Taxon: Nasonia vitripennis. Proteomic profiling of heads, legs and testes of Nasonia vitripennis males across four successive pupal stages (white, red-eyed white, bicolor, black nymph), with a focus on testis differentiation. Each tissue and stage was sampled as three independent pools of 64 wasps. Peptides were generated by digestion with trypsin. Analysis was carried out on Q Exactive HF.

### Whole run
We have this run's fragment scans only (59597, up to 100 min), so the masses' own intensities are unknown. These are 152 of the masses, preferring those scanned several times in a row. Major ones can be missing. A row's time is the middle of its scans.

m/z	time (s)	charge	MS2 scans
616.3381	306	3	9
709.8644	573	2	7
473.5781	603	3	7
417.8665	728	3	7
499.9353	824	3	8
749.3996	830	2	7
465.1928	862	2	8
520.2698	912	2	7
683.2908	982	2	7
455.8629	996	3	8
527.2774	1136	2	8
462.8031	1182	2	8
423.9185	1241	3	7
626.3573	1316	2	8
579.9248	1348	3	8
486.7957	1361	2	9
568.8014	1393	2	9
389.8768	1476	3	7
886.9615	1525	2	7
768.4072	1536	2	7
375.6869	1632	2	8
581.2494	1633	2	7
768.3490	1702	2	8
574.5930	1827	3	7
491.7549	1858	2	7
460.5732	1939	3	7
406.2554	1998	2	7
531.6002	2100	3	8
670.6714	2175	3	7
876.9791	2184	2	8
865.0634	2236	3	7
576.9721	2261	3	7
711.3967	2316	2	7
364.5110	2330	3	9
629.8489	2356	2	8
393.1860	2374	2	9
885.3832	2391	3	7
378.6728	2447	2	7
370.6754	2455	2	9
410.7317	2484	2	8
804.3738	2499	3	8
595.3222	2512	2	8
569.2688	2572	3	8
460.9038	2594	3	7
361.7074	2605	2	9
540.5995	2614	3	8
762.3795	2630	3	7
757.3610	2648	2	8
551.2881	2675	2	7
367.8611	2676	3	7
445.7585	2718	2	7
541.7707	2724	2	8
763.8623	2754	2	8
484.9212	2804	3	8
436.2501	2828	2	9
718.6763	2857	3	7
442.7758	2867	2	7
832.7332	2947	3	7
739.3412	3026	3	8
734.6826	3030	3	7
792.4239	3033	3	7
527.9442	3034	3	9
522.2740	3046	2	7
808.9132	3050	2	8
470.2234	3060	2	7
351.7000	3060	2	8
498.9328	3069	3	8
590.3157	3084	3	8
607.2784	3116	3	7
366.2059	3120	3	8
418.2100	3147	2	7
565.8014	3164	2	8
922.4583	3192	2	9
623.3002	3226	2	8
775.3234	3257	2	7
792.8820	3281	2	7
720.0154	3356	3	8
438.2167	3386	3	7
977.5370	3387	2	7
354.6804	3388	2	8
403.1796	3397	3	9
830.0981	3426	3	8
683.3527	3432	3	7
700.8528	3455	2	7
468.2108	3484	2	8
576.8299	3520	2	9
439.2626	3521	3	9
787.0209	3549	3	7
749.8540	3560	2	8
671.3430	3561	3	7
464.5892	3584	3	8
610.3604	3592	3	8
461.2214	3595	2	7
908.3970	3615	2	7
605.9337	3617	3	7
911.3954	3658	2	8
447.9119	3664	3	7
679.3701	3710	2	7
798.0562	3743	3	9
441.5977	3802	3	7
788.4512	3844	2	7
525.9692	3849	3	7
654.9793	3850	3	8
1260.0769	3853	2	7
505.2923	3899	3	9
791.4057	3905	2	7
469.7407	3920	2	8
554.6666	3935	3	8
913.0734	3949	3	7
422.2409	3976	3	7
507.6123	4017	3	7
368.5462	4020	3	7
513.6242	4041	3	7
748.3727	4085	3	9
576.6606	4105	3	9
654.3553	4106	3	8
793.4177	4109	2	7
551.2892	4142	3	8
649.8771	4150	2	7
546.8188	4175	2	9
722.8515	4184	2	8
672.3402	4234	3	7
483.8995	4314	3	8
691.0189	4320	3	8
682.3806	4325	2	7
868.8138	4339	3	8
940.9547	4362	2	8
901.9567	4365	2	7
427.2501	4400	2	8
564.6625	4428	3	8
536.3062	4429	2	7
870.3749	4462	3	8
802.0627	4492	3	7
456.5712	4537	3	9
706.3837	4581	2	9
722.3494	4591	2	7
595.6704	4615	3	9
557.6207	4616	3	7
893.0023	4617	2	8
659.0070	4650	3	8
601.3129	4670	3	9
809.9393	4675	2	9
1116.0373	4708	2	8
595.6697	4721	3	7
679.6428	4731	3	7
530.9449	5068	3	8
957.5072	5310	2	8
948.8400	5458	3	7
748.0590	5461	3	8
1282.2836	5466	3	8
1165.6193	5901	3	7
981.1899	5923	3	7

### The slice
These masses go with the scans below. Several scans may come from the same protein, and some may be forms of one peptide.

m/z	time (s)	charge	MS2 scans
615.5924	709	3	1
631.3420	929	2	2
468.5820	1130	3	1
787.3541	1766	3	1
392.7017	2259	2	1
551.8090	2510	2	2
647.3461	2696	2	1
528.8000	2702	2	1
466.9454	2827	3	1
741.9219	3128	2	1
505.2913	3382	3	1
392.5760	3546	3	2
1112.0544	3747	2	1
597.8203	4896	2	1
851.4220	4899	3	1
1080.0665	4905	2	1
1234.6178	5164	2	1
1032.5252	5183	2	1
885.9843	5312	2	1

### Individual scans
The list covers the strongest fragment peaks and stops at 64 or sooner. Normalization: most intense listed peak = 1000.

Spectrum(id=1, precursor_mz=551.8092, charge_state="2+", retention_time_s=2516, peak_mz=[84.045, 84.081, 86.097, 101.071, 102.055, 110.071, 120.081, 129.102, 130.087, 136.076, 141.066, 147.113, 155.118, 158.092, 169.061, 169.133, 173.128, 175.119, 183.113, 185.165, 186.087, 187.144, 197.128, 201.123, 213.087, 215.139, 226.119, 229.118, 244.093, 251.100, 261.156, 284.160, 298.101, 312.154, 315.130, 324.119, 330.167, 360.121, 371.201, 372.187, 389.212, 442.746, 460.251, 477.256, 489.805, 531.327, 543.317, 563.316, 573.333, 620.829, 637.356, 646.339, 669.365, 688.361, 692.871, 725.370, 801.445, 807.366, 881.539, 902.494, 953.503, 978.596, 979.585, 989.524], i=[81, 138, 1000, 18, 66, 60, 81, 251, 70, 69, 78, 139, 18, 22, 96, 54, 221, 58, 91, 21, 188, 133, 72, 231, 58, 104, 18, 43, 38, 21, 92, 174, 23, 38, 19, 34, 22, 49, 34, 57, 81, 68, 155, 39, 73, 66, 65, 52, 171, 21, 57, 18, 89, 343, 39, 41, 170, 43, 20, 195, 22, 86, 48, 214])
Top candidate: ISTLDLAQNK (firm)
Source protein: Dynein axonemal assembly factor 1 homolog (100117790, A0A7M7H1I1)
Peaks accounted for:
84.045 imm. Q-NH3
84.081 imm. K-NH3
86.097 imm. L/I
101.071 imm. Q
129.102 y1-H2O
130.087 y1-NH3
147.113 y1
173.128 a2
183.113 b2-H2O
187.144 TL-CO internal
197.128 TL-H2O internal
201.123 b2
215.139 TL internal
229.118 LD internal
261.156 y2
284.160 b3-H2O
312.154 TLD-H2O internal
330.167 TLD internal
371.201 y3-H2O
372.187 y3-NH3
389.212 y3
442.746 y8-H2O++
460.251 y4
573.333 y5
688.361 y6
801.445 y7
902.494 y8
989.524 y9

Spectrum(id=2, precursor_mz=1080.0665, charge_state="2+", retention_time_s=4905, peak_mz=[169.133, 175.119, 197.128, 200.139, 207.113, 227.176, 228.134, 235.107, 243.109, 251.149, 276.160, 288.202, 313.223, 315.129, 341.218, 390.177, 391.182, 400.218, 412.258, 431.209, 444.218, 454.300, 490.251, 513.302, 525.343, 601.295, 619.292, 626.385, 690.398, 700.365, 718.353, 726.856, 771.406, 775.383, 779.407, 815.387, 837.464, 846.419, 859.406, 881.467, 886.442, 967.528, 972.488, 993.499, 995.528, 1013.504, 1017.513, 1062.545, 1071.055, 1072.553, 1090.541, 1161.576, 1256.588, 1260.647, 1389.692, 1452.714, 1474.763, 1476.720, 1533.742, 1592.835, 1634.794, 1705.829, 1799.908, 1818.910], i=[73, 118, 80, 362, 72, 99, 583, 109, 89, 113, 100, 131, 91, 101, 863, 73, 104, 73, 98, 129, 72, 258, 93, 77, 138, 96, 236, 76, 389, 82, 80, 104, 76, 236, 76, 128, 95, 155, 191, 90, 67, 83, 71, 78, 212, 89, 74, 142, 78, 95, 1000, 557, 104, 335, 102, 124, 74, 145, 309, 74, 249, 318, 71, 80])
Top candidate: NILIATGSEVAPFAGVEVDEK (firm)
Source protein: Dihydrolipoyl dehydrogenase (A0A7M7G3F1)
Peaks accounted for:
200.139 a2
227.176 IL internal
228.134 b2
313.223 a3
341.218 b3
391.182 y3
454.300 b4
490.251 y4
525.343 b5
601.295 PFAGVE internal
619.292 y5
626.385 b6
775.383 y7
846.419 y8
881.467 b9-H2O
1071.055 prec-H2O++
1090.541 y10
1161.576 y11
1260.647 y12
1389.692 y13
1476.720 y14
1533.742 y15
1634.794 y16
1705.829 y17
1818.910 y18

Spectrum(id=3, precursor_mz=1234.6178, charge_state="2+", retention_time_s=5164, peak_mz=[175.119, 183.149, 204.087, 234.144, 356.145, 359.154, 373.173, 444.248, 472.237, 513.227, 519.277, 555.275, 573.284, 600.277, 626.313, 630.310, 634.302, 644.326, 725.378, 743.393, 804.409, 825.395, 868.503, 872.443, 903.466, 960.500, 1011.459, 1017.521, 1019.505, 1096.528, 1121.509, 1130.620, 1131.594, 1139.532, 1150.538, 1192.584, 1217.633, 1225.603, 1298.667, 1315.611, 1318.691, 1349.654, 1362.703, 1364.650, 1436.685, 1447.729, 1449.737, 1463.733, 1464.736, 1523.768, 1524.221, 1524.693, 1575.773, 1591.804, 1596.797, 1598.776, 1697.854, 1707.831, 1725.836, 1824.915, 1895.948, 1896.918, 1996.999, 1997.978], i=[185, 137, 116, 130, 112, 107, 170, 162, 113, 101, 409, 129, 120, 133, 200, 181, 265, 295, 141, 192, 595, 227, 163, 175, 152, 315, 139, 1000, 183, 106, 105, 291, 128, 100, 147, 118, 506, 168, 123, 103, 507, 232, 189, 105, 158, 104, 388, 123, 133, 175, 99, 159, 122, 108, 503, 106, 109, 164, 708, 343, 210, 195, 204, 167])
Top candidate: LGSDVTAVEFMTSIGGVGIDGEVSK (firm)
Source protein: Dihydrolipoyl dehydrogenase (A0A7M7G3F1)
Peaks accounted for:
234.144 y2
359.154 GSDV internal
373.173 b4
444.248 y4-H2O
472.237 b5
519.277 y5
555.275 b6-H2O
573.284 b6
626.313 b7-H2O
634.302 y6
644.326 b7
725.378 y15++
743.393 b8
804.409 y8
872.443 b9
903.466 y9
960.500 y10
1017.521 y11
1019.505 b10
1130.620 y12
1150.538 b11
1217.633 y13
1225.603 prec-H2O++
1318.691 y14
1449.737 y15
1596.797 y16
1707.831 y17-H2O
1725.836 y17
1824.915 y18
1895.948 y19
1996.999 y20

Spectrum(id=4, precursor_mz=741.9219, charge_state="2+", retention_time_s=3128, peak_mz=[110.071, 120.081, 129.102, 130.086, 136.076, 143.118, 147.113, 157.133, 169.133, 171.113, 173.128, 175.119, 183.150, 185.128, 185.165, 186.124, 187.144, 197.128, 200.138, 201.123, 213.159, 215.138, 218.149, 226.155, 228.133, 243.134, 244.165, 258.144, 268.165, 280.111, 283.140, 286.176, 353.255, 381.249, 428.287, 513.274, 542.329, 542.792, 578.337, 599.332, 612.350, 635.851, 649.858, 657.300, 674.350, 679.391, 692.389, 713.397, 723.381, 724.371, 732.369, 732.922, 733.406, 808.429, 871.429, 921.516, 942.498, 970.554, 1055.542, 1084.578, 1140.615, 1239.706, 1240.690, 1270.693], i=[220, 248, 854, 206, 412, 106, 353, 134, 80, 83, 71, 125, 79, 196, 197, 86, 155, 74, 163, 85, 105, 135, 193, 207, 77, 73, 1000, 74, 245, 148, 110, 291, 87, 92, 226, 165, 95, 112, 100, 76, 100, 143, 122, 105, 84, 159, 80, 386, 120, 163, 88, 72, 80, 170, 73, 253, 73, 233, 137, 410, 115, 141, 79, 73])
Top candidate: LATIYLEHNPIAK (firm)
Source protein: Dynein axonemal assembly factor 1 homolog (100117790, A0A7M7H1I1)
Peaks accounted for:
110.071 imm. H
129.102 y1-H2O
130.086 y1-NH3
136.076 imm. Y
147.113 y1
157.133 a2
185.128 b2
200.138 y2-H2O
201.123 y2-NH3
218.149 y2
268.165 b3-H2O
286.176 b3
381.249 b4-H2O
428.287 y4
542.329 y5
542.792 y9++
599.332 y10++
649.858 y11++
679.391 y6
733.406 prec-NH3++
808.429 y7
921.516 y8
1055.542 b9
1084.578 y9

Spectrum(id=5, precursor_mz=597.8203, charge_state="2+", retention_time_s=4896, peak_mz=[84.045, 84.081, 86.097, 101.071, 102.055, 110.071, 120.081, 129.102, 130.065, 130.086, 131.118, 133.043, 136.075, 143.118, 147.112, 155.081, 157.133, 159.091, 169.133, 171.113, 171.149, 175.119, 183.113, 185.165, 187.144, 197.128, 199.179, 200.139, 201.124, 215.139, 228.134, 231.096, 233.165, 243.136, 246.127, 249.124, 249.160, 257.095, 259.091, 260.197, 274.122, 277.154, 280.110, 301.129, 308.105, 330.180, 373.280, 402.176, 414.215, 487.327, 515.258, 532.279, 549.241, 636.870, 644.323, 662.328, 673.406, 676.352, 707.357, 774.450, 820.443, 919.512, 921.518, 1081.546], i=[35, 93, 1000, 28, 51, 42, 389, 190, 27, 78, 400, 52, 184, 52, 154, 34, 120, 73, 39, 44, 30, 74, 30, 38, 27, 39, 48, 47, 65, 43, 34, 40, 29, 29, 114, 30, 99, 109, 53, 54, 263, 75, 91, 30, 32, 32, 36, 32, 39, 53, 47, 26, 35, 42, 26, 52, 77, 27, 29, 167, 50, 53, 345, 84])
Top candidate: LC[Carbamidomethyl]FTWNLIK (firm)
Source protein: Dynein axonemal assembly factor 1 homolog (100117790, A0A7M7H1I1)
Peaks accounted for:
84.081 imm. K-NH3
86.097 imm. L/I
120.081 imm. F
129.102 y1-H2O
130.086 y1-NH3
133.043 imm. C(cam)
147.112 y1
159.091 imm. W
200.139 NL-CO internal
228.134 NL internal
246.127 a2
249.124 FT internal
260.197 y2
274.122 b2
280.110 C[Carbamidomethyl]F-CO internal
301.129 WN internal
308.105 C[Carbamidomethyl]F internal
373.280 y3
402.176 TWN internal
414.215 WNL internal
487.327 y4
515.258 TWNL internal
532.279 y8-H2O++
549.241 FTWN internal
673.406 y5
774.450 y6
921.518 y7
1081.546 y8

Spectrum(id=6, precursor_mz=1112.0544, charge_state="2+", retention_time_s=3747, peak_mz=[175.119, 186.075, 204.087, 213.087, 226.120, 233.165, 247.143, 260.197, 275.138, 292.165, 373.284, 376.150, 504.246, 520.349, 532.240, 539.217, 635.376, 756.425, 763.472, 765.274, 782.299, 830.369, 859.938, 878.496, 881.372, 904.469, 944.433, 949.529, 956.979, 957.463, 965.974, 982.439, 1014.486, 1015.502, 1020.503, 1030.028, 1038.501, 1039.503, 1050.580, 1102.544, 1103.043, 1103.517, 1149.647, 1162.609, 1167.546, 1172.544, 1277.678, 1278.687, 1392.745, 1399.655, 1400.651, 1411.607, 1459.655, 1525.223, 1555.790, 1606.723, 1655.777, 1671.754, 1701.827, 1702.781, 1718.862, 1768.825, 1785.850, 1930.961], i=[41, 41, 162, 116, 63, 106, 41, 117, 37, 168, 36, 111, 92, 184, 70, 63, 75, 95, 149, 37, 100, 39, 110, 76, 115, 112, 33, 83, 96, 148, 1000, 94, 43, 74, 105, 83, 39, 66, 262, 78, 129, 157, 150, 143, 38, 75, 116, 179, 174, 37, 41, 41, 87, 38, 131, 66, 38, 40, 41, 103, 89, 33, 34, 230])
Top candidate: LFVLDGEYIVDKYENYNK at M+1 (speculative) / LINANPYGNGTAIFTTNGASAR (speculative)
Source protein: Odorant receptor (A0A7M6UPP4), if the peptide is right
Peaks accounted for, assuming the first:
233.165 a2
830.369 y6
1038.501 b17++
1102.544 prec-H2O++
1103.043 prec-NH3++
1172.544 y9
1392.745 b12
1555.790 b13

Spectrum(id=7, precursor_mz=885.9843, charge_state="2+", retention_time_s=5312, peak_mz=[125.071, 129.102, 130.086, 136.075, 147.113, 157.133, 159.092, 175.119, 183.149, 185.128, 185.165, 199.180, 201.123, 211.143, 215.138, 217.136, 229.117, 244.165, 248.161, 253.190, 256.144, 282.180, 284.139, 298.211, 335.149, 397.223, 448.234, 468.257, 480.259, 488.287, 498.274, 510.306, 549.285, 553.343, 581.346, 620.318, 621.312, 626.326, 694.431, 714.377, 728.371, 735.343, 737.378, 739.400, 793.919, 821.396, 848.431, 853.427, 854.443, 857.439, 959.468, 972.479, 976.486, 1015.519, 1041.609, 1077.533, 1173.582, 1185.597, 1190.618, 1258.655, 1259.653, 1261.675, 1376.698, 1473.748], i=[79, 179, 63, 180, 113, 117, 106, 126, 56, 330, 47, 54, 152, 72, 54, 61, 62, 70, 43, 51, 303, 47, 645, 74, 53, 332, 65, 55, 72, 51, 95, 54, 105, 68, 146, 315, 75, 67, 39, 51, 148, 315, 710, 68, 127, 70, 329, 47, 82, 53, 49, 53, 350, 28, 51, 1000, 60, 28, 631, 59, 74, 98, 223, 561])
Top candidate: LALPWLTQLDATLC[Carbamidomethyl]R (firm)
Source protein: Dynein axonemal assembly factor 1 homolog (100117790, A0A7M7H1I1)
Peaks accounted for:
157.133 a2
159.092 imm. W
175.119 y1
183.149 LP-CO internal
185.128 b2
201.123 LD-CO internal
211.143 LP internal
215.138 LT internal
229.117 LD internal
256.144 PW-CO internal
282.180 ALP internal
284.139 PW internal
298.211 b3
335.149 y2
397.223 LPW internal
448.234 y3
468.257 ALPW internal
498.274 PWLT internal
510.306 LPWL internal
549.285 y4
581.346 b5
620.318 y5
626.326 PWLTQ internal
694.431 b6
728.371 y12-H2O++
735.343 y6
737.378 y12++
793.919 y13++
848.431 y7
959.468 y8-NH3
976.486 y8
1077.533 y9
1173.582 y10-NH3
1190.618 y10
1376.698 y11
1473.748 y12

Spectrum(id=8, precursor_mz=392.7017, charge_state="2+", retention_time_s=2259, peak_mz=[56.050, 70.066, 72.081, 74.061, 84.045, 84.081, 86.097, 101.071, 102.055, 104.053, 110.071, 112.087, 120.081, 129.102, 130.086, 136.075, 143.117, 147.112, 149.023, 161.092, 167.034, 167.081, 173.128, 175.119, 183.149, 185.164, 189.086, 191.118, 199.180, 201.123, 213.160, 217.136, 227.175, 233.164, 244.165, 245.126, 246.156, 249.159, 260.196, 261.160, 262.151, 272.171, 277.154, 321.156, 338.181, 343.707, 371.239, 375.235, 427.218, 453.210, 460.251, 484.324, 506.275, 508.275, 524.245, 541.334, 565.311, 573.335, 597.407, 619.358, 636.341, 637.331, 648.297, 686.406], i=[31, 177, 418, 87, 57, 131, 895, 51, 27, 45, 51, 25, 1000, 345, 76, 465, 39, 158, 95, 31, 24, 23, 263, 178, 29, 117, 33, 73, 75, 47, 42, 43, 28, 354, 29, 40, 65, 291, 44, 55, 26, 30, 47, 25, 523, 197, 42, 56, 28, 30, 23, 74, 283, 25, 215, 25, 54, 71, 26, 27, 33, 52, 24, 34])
Top candidate: unknown

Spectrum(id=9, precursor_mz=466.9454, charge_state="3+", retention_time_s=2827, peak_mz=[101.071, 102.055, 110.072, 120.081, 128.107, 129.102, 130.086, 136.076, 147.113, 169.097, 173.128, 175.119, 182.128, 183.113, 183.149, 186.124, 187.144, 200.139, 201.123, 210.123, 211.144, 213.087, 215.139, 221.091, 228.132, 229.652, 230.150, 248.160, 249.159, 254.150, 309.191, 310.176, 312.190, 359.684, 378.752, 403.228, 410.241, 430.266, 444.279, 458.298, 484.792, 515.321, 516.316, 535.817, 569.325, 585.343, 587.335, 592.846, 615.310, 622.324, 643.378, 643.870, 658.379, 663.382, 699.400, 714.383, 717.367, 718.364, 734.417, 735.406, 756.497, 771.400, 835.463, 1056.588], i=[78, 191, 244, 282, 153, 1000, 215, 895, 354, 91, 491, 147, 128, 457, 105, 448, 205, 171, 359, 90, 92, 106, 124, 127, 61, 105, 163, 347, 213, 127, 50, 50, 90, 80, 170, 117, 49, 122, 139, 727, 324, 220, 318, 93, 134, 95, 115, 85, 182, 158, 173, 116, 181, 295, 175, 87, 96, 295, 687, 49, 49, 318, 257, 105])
Top candidate: LTKLENLEPLTK (firm)
Source protein: Dynein axonemal assembly factor 1 homolog (100117790, A0A7M7H1I1)
Peaks accounted for:
102.055 imm. E
129.102 y1-H2O
130.086 y1-NH3
147.113 y1
187.144 a2
215.139 b2
229.652 y4++
230.150 y2-H2O
248.160 y2
312.190 PLT internal
458.298 y4
569.325 y5-H2O
587.335 y5
592.846 y10++
643.378 y11++
699.400 b6
1056.588 y9
Probably mixed in: VTAFIVER/2 at m/z 467.77, with y1 175.119, b2 201.123, y3 403.228, y4 516.316, y5 663.382, y6 734.417, y7 835.463

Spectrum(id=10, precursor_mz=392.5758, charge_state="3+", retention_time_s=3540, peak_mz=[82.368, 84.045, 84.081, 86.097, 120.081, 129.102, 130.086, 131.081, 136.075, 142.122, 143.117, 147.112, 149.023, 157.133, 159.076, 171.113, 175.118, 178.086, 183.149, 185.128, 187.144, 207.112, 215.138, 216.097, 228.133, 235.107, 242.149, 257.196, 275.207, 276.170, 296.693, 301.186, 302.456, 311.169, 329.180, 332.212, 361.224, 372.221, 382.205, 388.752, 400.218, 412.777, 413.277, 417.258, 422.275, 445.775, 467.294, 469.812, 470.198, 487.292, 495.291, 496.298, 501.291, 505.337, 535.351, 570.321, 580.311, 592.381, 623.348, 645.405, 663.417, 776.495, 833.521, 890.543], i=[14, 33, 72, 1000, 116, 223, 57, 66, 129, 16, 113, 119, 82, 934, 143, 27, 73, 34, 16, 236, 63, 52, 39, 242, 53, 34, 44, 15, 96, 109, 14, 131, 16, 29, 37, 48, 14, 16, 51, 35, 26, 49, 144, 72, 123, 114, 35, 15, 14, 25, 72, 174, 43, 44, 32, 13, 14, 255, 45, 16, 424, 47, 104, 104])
Top candidate: ALTGGIAGLFKK (firm)
Source protein: Dihydrolipoyl dehydrogenase (A0A7M7G3F1)
Peaks accounted for:
84.081 imm. K-NH3
86.097 imm. L/I
120.081 imm. F
129.102 y1-H2O
130.086 y1-NH3
131.081 TG-CO internal
143.117 GI-CO internal
147.112 y1
157.133 a2
159.076 TG internal
171.113 GI internal
185.128 b2
187.144 LT-CO internal
215.138 LT internal
216.097 TGG internal
228.133 GGI internal
242.149 GIA internal
257.196 y2-H2O
275.207 y2
276.170 FK internal
296.693 y5++
329.180 LTGG internal
332.212 y6++
372.221 a5
382.205 b5-H2O
388.752 y7++
400.218 b5
422.275 y3
445.775 y9++
487.292 y10-H2O++
495.291 b6-H2O
496.298 y10++
592.381 y5
623.348 b8-H2O
663.417 y6
776.495 y7
833.521 y8
890.543 y9

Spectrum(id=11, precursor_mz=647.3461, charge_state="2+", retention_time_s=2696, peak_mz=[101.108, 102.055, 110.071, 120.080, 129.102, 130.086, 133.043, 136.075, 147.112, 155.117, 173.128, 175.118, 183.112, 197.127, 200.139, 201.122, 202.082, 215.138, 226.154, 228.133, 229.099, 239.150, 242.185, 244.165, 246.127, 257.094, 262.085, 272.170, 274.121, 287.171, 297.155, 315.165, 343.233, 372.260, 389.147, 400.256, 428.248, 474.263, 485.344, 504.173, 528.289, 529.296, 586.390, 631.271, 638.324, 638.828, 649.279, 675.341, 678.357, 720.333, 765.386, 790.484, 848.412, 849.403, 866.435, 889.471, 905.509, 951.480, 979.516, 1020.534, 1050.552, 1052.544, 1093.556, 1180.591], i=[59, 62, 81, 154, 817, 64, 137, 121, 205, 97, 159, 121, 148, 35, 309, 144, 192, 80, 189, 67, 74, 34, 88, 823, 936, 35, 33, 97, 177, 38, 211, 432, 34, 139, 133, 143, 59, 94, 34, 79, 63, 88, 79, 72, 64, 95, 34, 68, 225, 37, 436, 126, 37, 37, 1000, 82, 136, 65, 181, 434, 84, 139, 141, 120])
Top candidate: ISNITSGFNNVK (firm)
Source protein: Activator of Hsp90 ATPase AHSA1-like N-terminal domain-containing protein (100114424, A0A7M7LMP7)
Peaks accounted for:
101.108 imm. K
120.080 imm. F
129.102 y1-H2O
130.086 y1-NH3
147.112 y1
173.128 a2
183.112 b2-H2O
201.122 b2
287.171 a3
297.155 b3-H2O
315.165 b3
400.256 a4
428.248 b4
474.263 y4
529.296 b5
638.828 prec-NH3++
678.357 y6
765.386 y7
849.403 y8-NH3
866.435 y8
979.516 y9
1093.556 y10
1180.591 y11

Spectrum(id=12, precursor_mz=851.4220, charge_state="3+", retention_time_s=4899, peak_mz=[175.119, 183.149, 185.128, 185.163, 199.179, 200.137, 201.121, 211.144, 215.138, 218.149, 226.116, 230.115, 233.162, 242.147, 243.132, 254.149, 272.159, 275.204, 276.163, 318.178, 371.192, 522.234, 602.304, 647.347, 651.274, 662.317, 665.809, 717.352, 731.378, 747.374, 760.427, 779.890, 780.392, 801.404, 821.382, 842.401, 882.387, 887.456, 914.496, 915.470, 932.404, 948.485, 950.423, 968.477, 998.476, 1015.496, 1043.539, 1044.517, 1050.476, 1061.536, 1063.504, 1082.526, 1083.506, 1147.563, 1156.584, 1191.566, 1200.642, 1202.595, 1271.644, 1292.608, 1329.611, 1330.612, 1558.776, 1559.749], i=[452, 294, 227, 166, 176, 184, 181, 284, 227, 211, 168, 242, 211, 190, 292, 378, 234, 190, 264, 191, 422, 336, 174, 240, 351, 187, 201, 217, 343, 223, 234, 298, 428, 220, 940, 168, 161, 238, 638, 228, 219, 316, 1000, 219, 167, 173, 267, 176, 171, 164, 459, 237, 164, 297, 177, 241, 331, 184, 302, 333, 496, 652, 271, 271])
Top candidate: LEQLYLSENGLTQIEGLENC[Carbamidomethyl]TK (firm)
Source protein: Dynein axonemal assembly factor 1 homolog (100117790, A0A7M7H1I1)
Peaks accounted for:
215.138 a2
243.132 b2
254.149 GLT-H2O internal
272.159 GLT internal
371.192 b3
522.234 y4
647.347 b5
651.274 y5
760.427 b6
821.382 y7
932.404 y8-H2O
950.423 y8
1063.504 y9
1082.526 y19-H2O++
1147.563 b10
1191.566 y10
1292.608 y11
1559.749 y14-NH3
Probably mixed in: AVFIDLEPTVVDEVR/2 at m/z 851.46, with y1 175.119, b3 318.178, y8 914.496, y9 1043.539, y11 1271.644

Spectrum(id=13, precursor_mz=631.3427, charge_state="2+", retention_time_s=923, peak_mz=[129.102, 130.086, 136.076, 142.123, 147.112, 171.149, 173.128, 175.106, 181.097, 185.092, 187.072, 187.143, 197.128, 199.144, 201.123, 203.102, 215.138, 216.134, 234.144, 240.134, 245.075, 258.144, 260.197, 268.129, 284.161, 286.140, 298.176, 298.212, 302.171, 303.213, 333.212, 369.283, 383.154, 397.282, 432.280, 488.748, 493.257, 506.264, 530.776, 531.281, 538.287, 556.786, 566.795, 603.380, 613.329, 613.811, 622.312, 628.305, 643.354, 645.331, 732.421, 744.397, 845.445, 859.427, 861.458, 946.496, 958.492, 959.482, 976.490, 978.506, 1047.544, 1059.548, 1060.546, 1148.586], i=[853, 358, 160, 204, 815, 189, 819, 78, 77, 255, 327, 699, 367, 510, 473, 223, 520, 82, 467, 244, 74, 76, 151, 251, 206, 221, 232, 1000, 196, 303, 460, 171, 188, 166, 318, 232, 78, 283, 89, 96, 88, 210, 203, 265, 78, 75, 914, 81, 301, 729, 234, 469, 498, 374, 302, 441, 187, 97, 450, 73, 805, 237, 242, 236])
Top candidate: ITTTTVNQQQK (firm)
Source protein: Activator of Hsp90 ATPase AHSA1-like N-terminal domain-containing protein (100114424, A0A7M7LMP7)
Peaks accounted for:
129.102 y1-H2O
130.086 y1-NH3
147.112 y1
187.143 a2
197.128 b2-H2O
215.138 b2
258.144 y2-NH3
284.161 TTV-H2O internal
298.176 b3-H2O
302.171 TTV internal
531.281 y4
628.305 y5-NH3
645.331 y5
744.397 y6
845.445 y7
946.496 y8
1047.544 y9
1148.586 y10

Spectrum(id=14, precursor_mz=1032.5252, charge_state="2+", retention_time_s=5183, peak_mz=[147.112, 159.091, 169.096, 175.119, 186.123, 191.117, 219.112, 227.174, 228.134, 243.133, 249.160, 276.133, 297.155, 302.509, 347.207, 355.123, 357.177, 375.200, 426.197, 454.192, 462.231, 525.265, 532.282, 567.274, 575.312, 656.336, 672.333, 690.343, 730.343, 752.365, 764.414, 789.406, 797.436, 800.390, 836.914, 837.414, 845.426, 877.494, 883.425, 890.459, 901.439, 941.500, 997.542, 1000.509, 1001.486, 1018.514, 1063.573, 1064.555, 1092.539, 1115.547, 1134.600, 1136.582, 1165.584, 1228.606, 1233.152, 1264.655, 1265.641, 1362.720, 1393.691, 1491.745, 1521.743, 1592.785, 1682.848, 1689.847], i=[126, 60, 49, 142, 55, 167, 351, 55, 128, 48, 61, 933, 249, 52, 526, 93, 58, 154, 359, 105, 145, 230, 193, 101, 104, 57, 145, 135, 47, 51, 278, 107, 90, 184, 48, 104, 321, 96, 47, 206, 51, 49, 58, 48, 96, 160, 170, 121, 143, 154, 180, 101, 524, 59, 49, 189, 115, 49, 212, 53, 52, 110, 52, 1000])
Top candidate: AFGVPAQEVFQTVDLWEK (firm)
Source protein: Transgelin (100123559, A0A7M7G979)
Peaks accounted for:
147.112 y1
159.091 imm. W
169.096 PA internal
191.117 a2
219.112 b2
276.133 b3
297.155 PAQ internal
347.207 a4
357.177 QEV internal
375.200 b4
426.197 PAQE internal
462.231 y3
525.265 PAQEV internal
575.312 y4
672.333 y5-H2O
690.343 y5
752.365 y12-H2O++
789.406 y6
800.390 b8
836.914 y14-NH3++
845.426 y14++
890.459 y7
1000.509 y8-H2O
1001.486 y8-NH3
1018.514 y8
1165.584 y9
1264.655 y10
1393.691 y11
1521.743 y12
1592.785 y13
1689.847 y14

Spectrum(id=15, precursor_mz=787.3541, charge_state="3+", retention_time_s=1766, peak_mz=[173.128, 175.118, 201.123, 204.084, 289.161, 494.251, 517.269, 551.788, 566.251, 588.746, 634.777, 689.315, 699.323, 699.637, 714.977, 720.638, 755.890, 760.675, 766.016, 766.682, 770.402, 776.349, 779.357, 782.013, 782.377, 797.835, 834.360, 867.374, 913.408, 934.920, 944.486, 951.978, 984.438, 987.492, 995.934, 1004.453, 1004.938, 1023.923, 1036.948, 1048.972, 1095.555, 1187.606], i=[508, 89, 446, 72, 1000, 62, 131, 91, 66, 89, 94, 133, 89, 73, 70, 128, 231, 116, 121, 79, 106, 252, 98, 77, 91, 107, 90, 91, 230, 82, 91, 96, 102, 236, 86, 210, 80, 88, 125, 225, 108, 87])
Top candidate: SLLNNSHYYHM[Oxidation]AHSGDLDNR (firm)
Source protein: Dihydrolipoyl dehydrogenase (A0A7M7G3F1)
Peaks accounted for:
173.128 a2
175.118 y1
201.123 b2
289.161 y2
517.269 y4
566.251 y10++
634.777 y11++
689.315 y6
766.016 prec-CH4SO+++
776.349 y7
797.835 y13++
913.408 y8
984.438 y9
1023.923 y17++

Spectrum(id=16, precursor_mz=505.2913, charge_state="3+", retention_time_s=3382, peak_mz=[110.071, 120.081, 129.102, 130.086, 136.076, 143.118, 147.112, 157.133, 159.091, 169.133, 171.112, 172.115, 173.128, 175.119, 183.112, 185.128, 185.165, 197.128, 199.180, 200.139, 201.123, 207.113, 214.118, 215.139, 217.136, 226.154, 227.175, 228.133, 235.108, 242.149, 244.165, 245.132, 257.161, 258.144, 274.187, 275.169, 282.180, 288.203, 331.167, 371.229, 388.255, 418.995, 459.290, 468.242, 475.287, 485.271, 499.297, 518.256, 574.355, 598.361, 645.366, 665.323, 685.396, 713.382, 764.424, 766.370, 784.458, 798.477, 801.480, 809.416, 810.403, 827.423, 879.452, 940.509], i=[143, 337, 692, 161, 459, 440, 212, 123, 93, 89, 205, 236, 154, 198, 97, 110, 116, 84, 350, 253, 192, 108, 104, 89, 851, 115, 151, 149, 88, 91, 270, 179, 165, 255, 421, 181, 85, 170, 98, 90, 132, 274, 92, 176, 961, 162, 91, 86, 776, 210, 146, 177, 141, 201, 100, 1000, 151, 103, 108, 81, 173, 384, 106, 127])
Top candidate: KIENLDNLVSLQK (firm)
Source protein: Dynein axonemal assembly factor 1 homolog (100117790, A0A7M7H1I1)
Peaks accounted for:
129.102 y1-H2O
130.086 y1-NH3
147.112 y1
257.161 y2-H2O
258.144 y2-NH3
275.169 y2
371.229 b3
388.255 y3
468.242 b4-NH3
475.287 y4
485.271 b4
574.355 y5
598.361 b5
713.382 b6
784.458 y7-NH3
801.480 y7
809.416 b7-H2O
810.403 b7-NH3
827.423 b7
940.509 b8

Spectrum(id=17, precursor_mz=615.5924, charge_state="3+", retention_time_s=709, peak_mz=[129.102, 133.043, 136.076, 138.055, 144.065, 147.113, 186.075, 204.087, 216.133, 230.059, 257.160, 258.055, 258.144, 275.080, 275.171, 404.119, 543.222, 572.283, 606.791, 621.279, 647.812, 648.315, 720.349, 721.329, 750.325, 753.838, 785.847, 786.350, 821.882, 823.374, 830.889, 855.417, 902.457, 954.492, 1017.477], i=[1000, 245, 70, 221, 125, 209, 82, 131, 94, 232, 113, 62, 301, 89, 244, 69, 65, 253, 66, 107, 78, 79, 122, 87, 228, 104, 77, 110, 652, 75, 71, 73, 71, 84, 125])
Top candidate: C[Carbamidomethyl]NEM[Oxidation]SESLKESGSDQK (good)
Source protein: Uncharacterized protein (100122902, A0A7M7G5S8)
Peaks accounted for:
129.102 y1-H2O
133.043 a1
147.113 y1
257.160 y2-H2O
258.055 b2-NH3
258.144 y2-NH3
275.080 b2
275.171 y2
404.119 b3
621.279 y6
647.812 y12++
648.315 y12++ 13C
721.329 y13++
750.325 y7
785.847 y14++
786.350 y14++ 13C

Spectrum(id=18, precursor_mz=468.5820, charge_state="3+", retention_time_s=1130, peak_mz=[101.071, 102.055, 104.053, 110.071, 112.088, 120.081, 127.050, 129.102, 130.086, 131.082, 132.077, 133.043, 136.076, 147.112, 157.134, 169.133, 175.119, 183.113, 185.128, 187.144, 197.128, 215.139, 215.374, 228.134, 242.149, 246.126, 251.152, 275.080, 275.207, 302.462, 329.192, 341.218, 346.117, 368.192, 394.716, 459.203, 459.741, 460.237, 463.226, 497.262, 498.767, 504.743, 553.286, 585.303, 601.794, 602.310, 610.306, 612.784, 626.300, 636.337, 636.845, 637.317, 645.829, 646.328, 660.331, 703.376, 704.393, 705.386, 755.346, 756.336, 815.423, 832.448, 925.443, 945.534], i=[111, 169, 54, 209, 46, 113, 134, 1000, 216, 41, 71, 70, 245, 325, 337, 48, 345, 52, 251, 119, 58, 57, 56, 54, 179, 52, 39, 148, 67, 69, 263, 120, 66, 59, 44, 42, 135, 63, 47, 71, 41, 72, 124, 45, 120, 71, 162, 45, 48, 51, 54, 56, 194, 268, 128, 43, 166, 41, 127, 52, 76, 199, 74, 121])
Top candidate: LANC[Carbamidomethyl]IQENSVKK (firm)
Source protein: Transgelin (100123559, A0A7M7G979)
Peaks accounted for:
101.071 imm. Q
102.055 imm. E
129.102 y1-H2O
130.086 y1-NH3
133.043 imm. C(cam)
147.112 y1
157.134 a2
185.128 b2
275.207 y2
346.117 ANC[Carbamidomethyl] internal
459.203 b4
553.286 y9++
601.794 y10-NH3++
610.306 y10++
637.317 y11-NH3++
645.829 y11++
646.328 y11++ 13C
704.393 y6
815.423 y7-NH3
832.448 y7
945.534 y8

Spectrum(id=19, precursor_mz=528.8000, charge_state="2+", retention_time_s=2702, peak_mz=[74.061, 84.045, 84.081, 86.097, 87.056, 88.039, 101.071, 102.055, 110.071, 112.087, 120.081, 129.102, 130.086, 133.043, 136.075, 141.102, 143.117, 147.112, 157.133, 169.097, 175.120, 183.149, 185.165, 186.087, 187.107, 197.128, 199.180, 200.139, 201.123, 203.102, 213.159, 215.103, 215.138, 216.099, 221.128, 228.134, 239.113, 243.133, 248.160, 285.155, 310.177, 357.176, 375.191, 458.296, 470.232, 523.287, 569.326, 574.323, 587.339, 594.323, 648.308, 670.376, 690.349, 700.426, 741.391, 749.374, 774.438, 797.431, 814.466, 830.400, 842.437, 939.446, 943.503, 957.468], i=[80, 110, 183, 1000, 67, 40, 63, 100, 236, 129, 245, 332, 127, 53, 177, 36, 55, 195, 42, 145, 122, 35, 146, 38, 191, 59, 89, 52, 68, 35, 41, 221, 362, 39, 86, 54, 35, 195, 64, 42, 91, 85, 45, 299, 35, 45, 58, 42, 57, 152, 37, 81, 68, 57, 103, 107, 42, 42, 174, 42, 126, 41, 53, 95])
Relative to scan 9, the neutral mass is about 342.23 Da lighter. Shared peaks include that scan's y1, y2, y4 and y5. Shifted by that mass: that scan's b6 to 357.176 (b3 here).
Top candidate: LENLEPLTK (firm)
Source protein: Dynein axonemal assembly factor 1 homolog (100117790, A0A7M7H1I1)
Peaks accounted for:
74.061 imm. T
84.045 imm. E-H2O
84.081 imm. K-NH3
86.097 imm. L/I
87.056 imm. N
102.055 imm. E
129.102 y1-H2O
130.086 y1-NH3
147.112 y1
215.138 a2
243.133 b2
248.160 y2
357.176 b3
458.296 y4
569.326 y5-H2O
587.339 y5
700.426 y6
814.466 y7
943.503 y8

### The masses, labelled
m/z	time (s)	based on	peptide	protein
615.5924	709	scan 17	C[Carbamidomethyl]NEM[Oxidation]SESLKESGSDQK	Uncharacterized protein (A0A7M7G5S8)
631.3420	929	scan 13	ITTTTVNQQQK	Activator of Hsp90 ATPase AHSA1-like N-terminal domain-containing protein (A0A7M7LMP7)
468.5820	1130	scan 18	LANC[Carbamidomethyl]IQENSVKK	Transgelin (A0A7M7G979)
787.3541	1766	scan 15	SLLNNSHYYHM[Oxidation]AHSGDLDNR	Dihydrolipoyl dehydrogenase (A0A7M7G3F1)
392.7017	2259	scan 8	no label	-
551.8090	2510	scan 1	ISTLDLAQNK	Dynein axonemal assembly factor 1 homolog (A0A7M7H1I1)
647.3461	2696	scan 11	ISNITSGFNNVK	Activator of Hsp90 ATPase AHSA1-like N-terminal domain-containing protein (A0A7M7LMP7)
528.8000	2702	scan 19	LENLEPLTK	Dynein axonemal assembly factor 1 homolog (A0A7M7H1I1)
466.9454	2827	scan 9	LTKLENLEPLTK	Dynein axonemal assembly factor 1 homolog (A0A7M7H1I1)
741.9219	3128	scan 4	LATIYLEHNPIAK	Dynein axonemal assembly factor 1 homolog (A0A7M7H1I1)
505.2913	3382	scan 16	KIENLDNLVSLQK	Dynein axonemal assembly factor 1 homolog (A0A7M7H1I1)
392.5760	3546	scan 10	ALTGGIAGLFKK	Dihydrolipoyl dehydrogenase (A0A7M7G3F1)
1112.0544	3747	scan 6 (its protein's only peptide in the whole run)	LFVLDGEYIVDKYENYNK at M+1 (only a guess)	Odorant receptor (A0A7M6UPP4), if the peptide is right (rests on one peptide)
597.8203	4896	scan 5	LC[Carbamidomethyl]FTWNLIK	Dynein axonemal assembly factor 1 homolog (A0A7M7H1I1)
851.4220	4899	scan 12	LEQLYLSENGLTQIEGLENC[Carbamidomethyl]TK	Dynein axonemal assembly factor 1 homolog (A0A7M7H1I1)
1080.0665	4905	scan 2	NILIATGSEVAPFAGVEVDEK	Dihydrolipoyl dehydrogenase (A0A7M7G3F1)
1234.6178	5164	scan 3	LGSDVTAVEFMTSIGGVGIDGEVSK	Dihydrolipoyl dehydrogenase (A0A7M7G3F1)
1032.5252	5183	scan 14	AFGVPAQEVFQTVDLWEK	Transgelin (A0A7M7G979)
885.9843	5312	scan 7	LALPWLTQLDATLC[Carbamidomethyl]R	Dynein axonemal assembly factor 1 homolog (A0A7M7H1I1)

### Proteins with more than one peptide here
- Scans 1, 4, 5, 7, 9, 12, 16 and 19: 8 peptides of Dynein axonemal assembly factor 1 homolog (100117790, A0A7M7H1I1). These scans cover residues 47-58, 62-70, 115-127, 213-244, 282-294 and 304-318 of its 318 residues.
- Scans 2, 3, 10 and 15: 4 peptides of Dihydrolipoyl dehydrogenase (A0A7M7G3F1). These scans cover residues 88-107, 131-142, 177-197 and 234-258 of its 508 residues.
- Scans 11 and 13: 2 peptides of Activator of Hsp90 ATPase AHSA1-like N-terminal domain-containing protein (100114424, A0A7M7LMP7). These scans cover residues 177-188 and 208-218 of its 340 residues.
- Scans 14 and 18: 2 peptides of Transgelin (100123559, A0A7M7G979). These scans cover residues 65-76 and 99-116 of its 188 residues.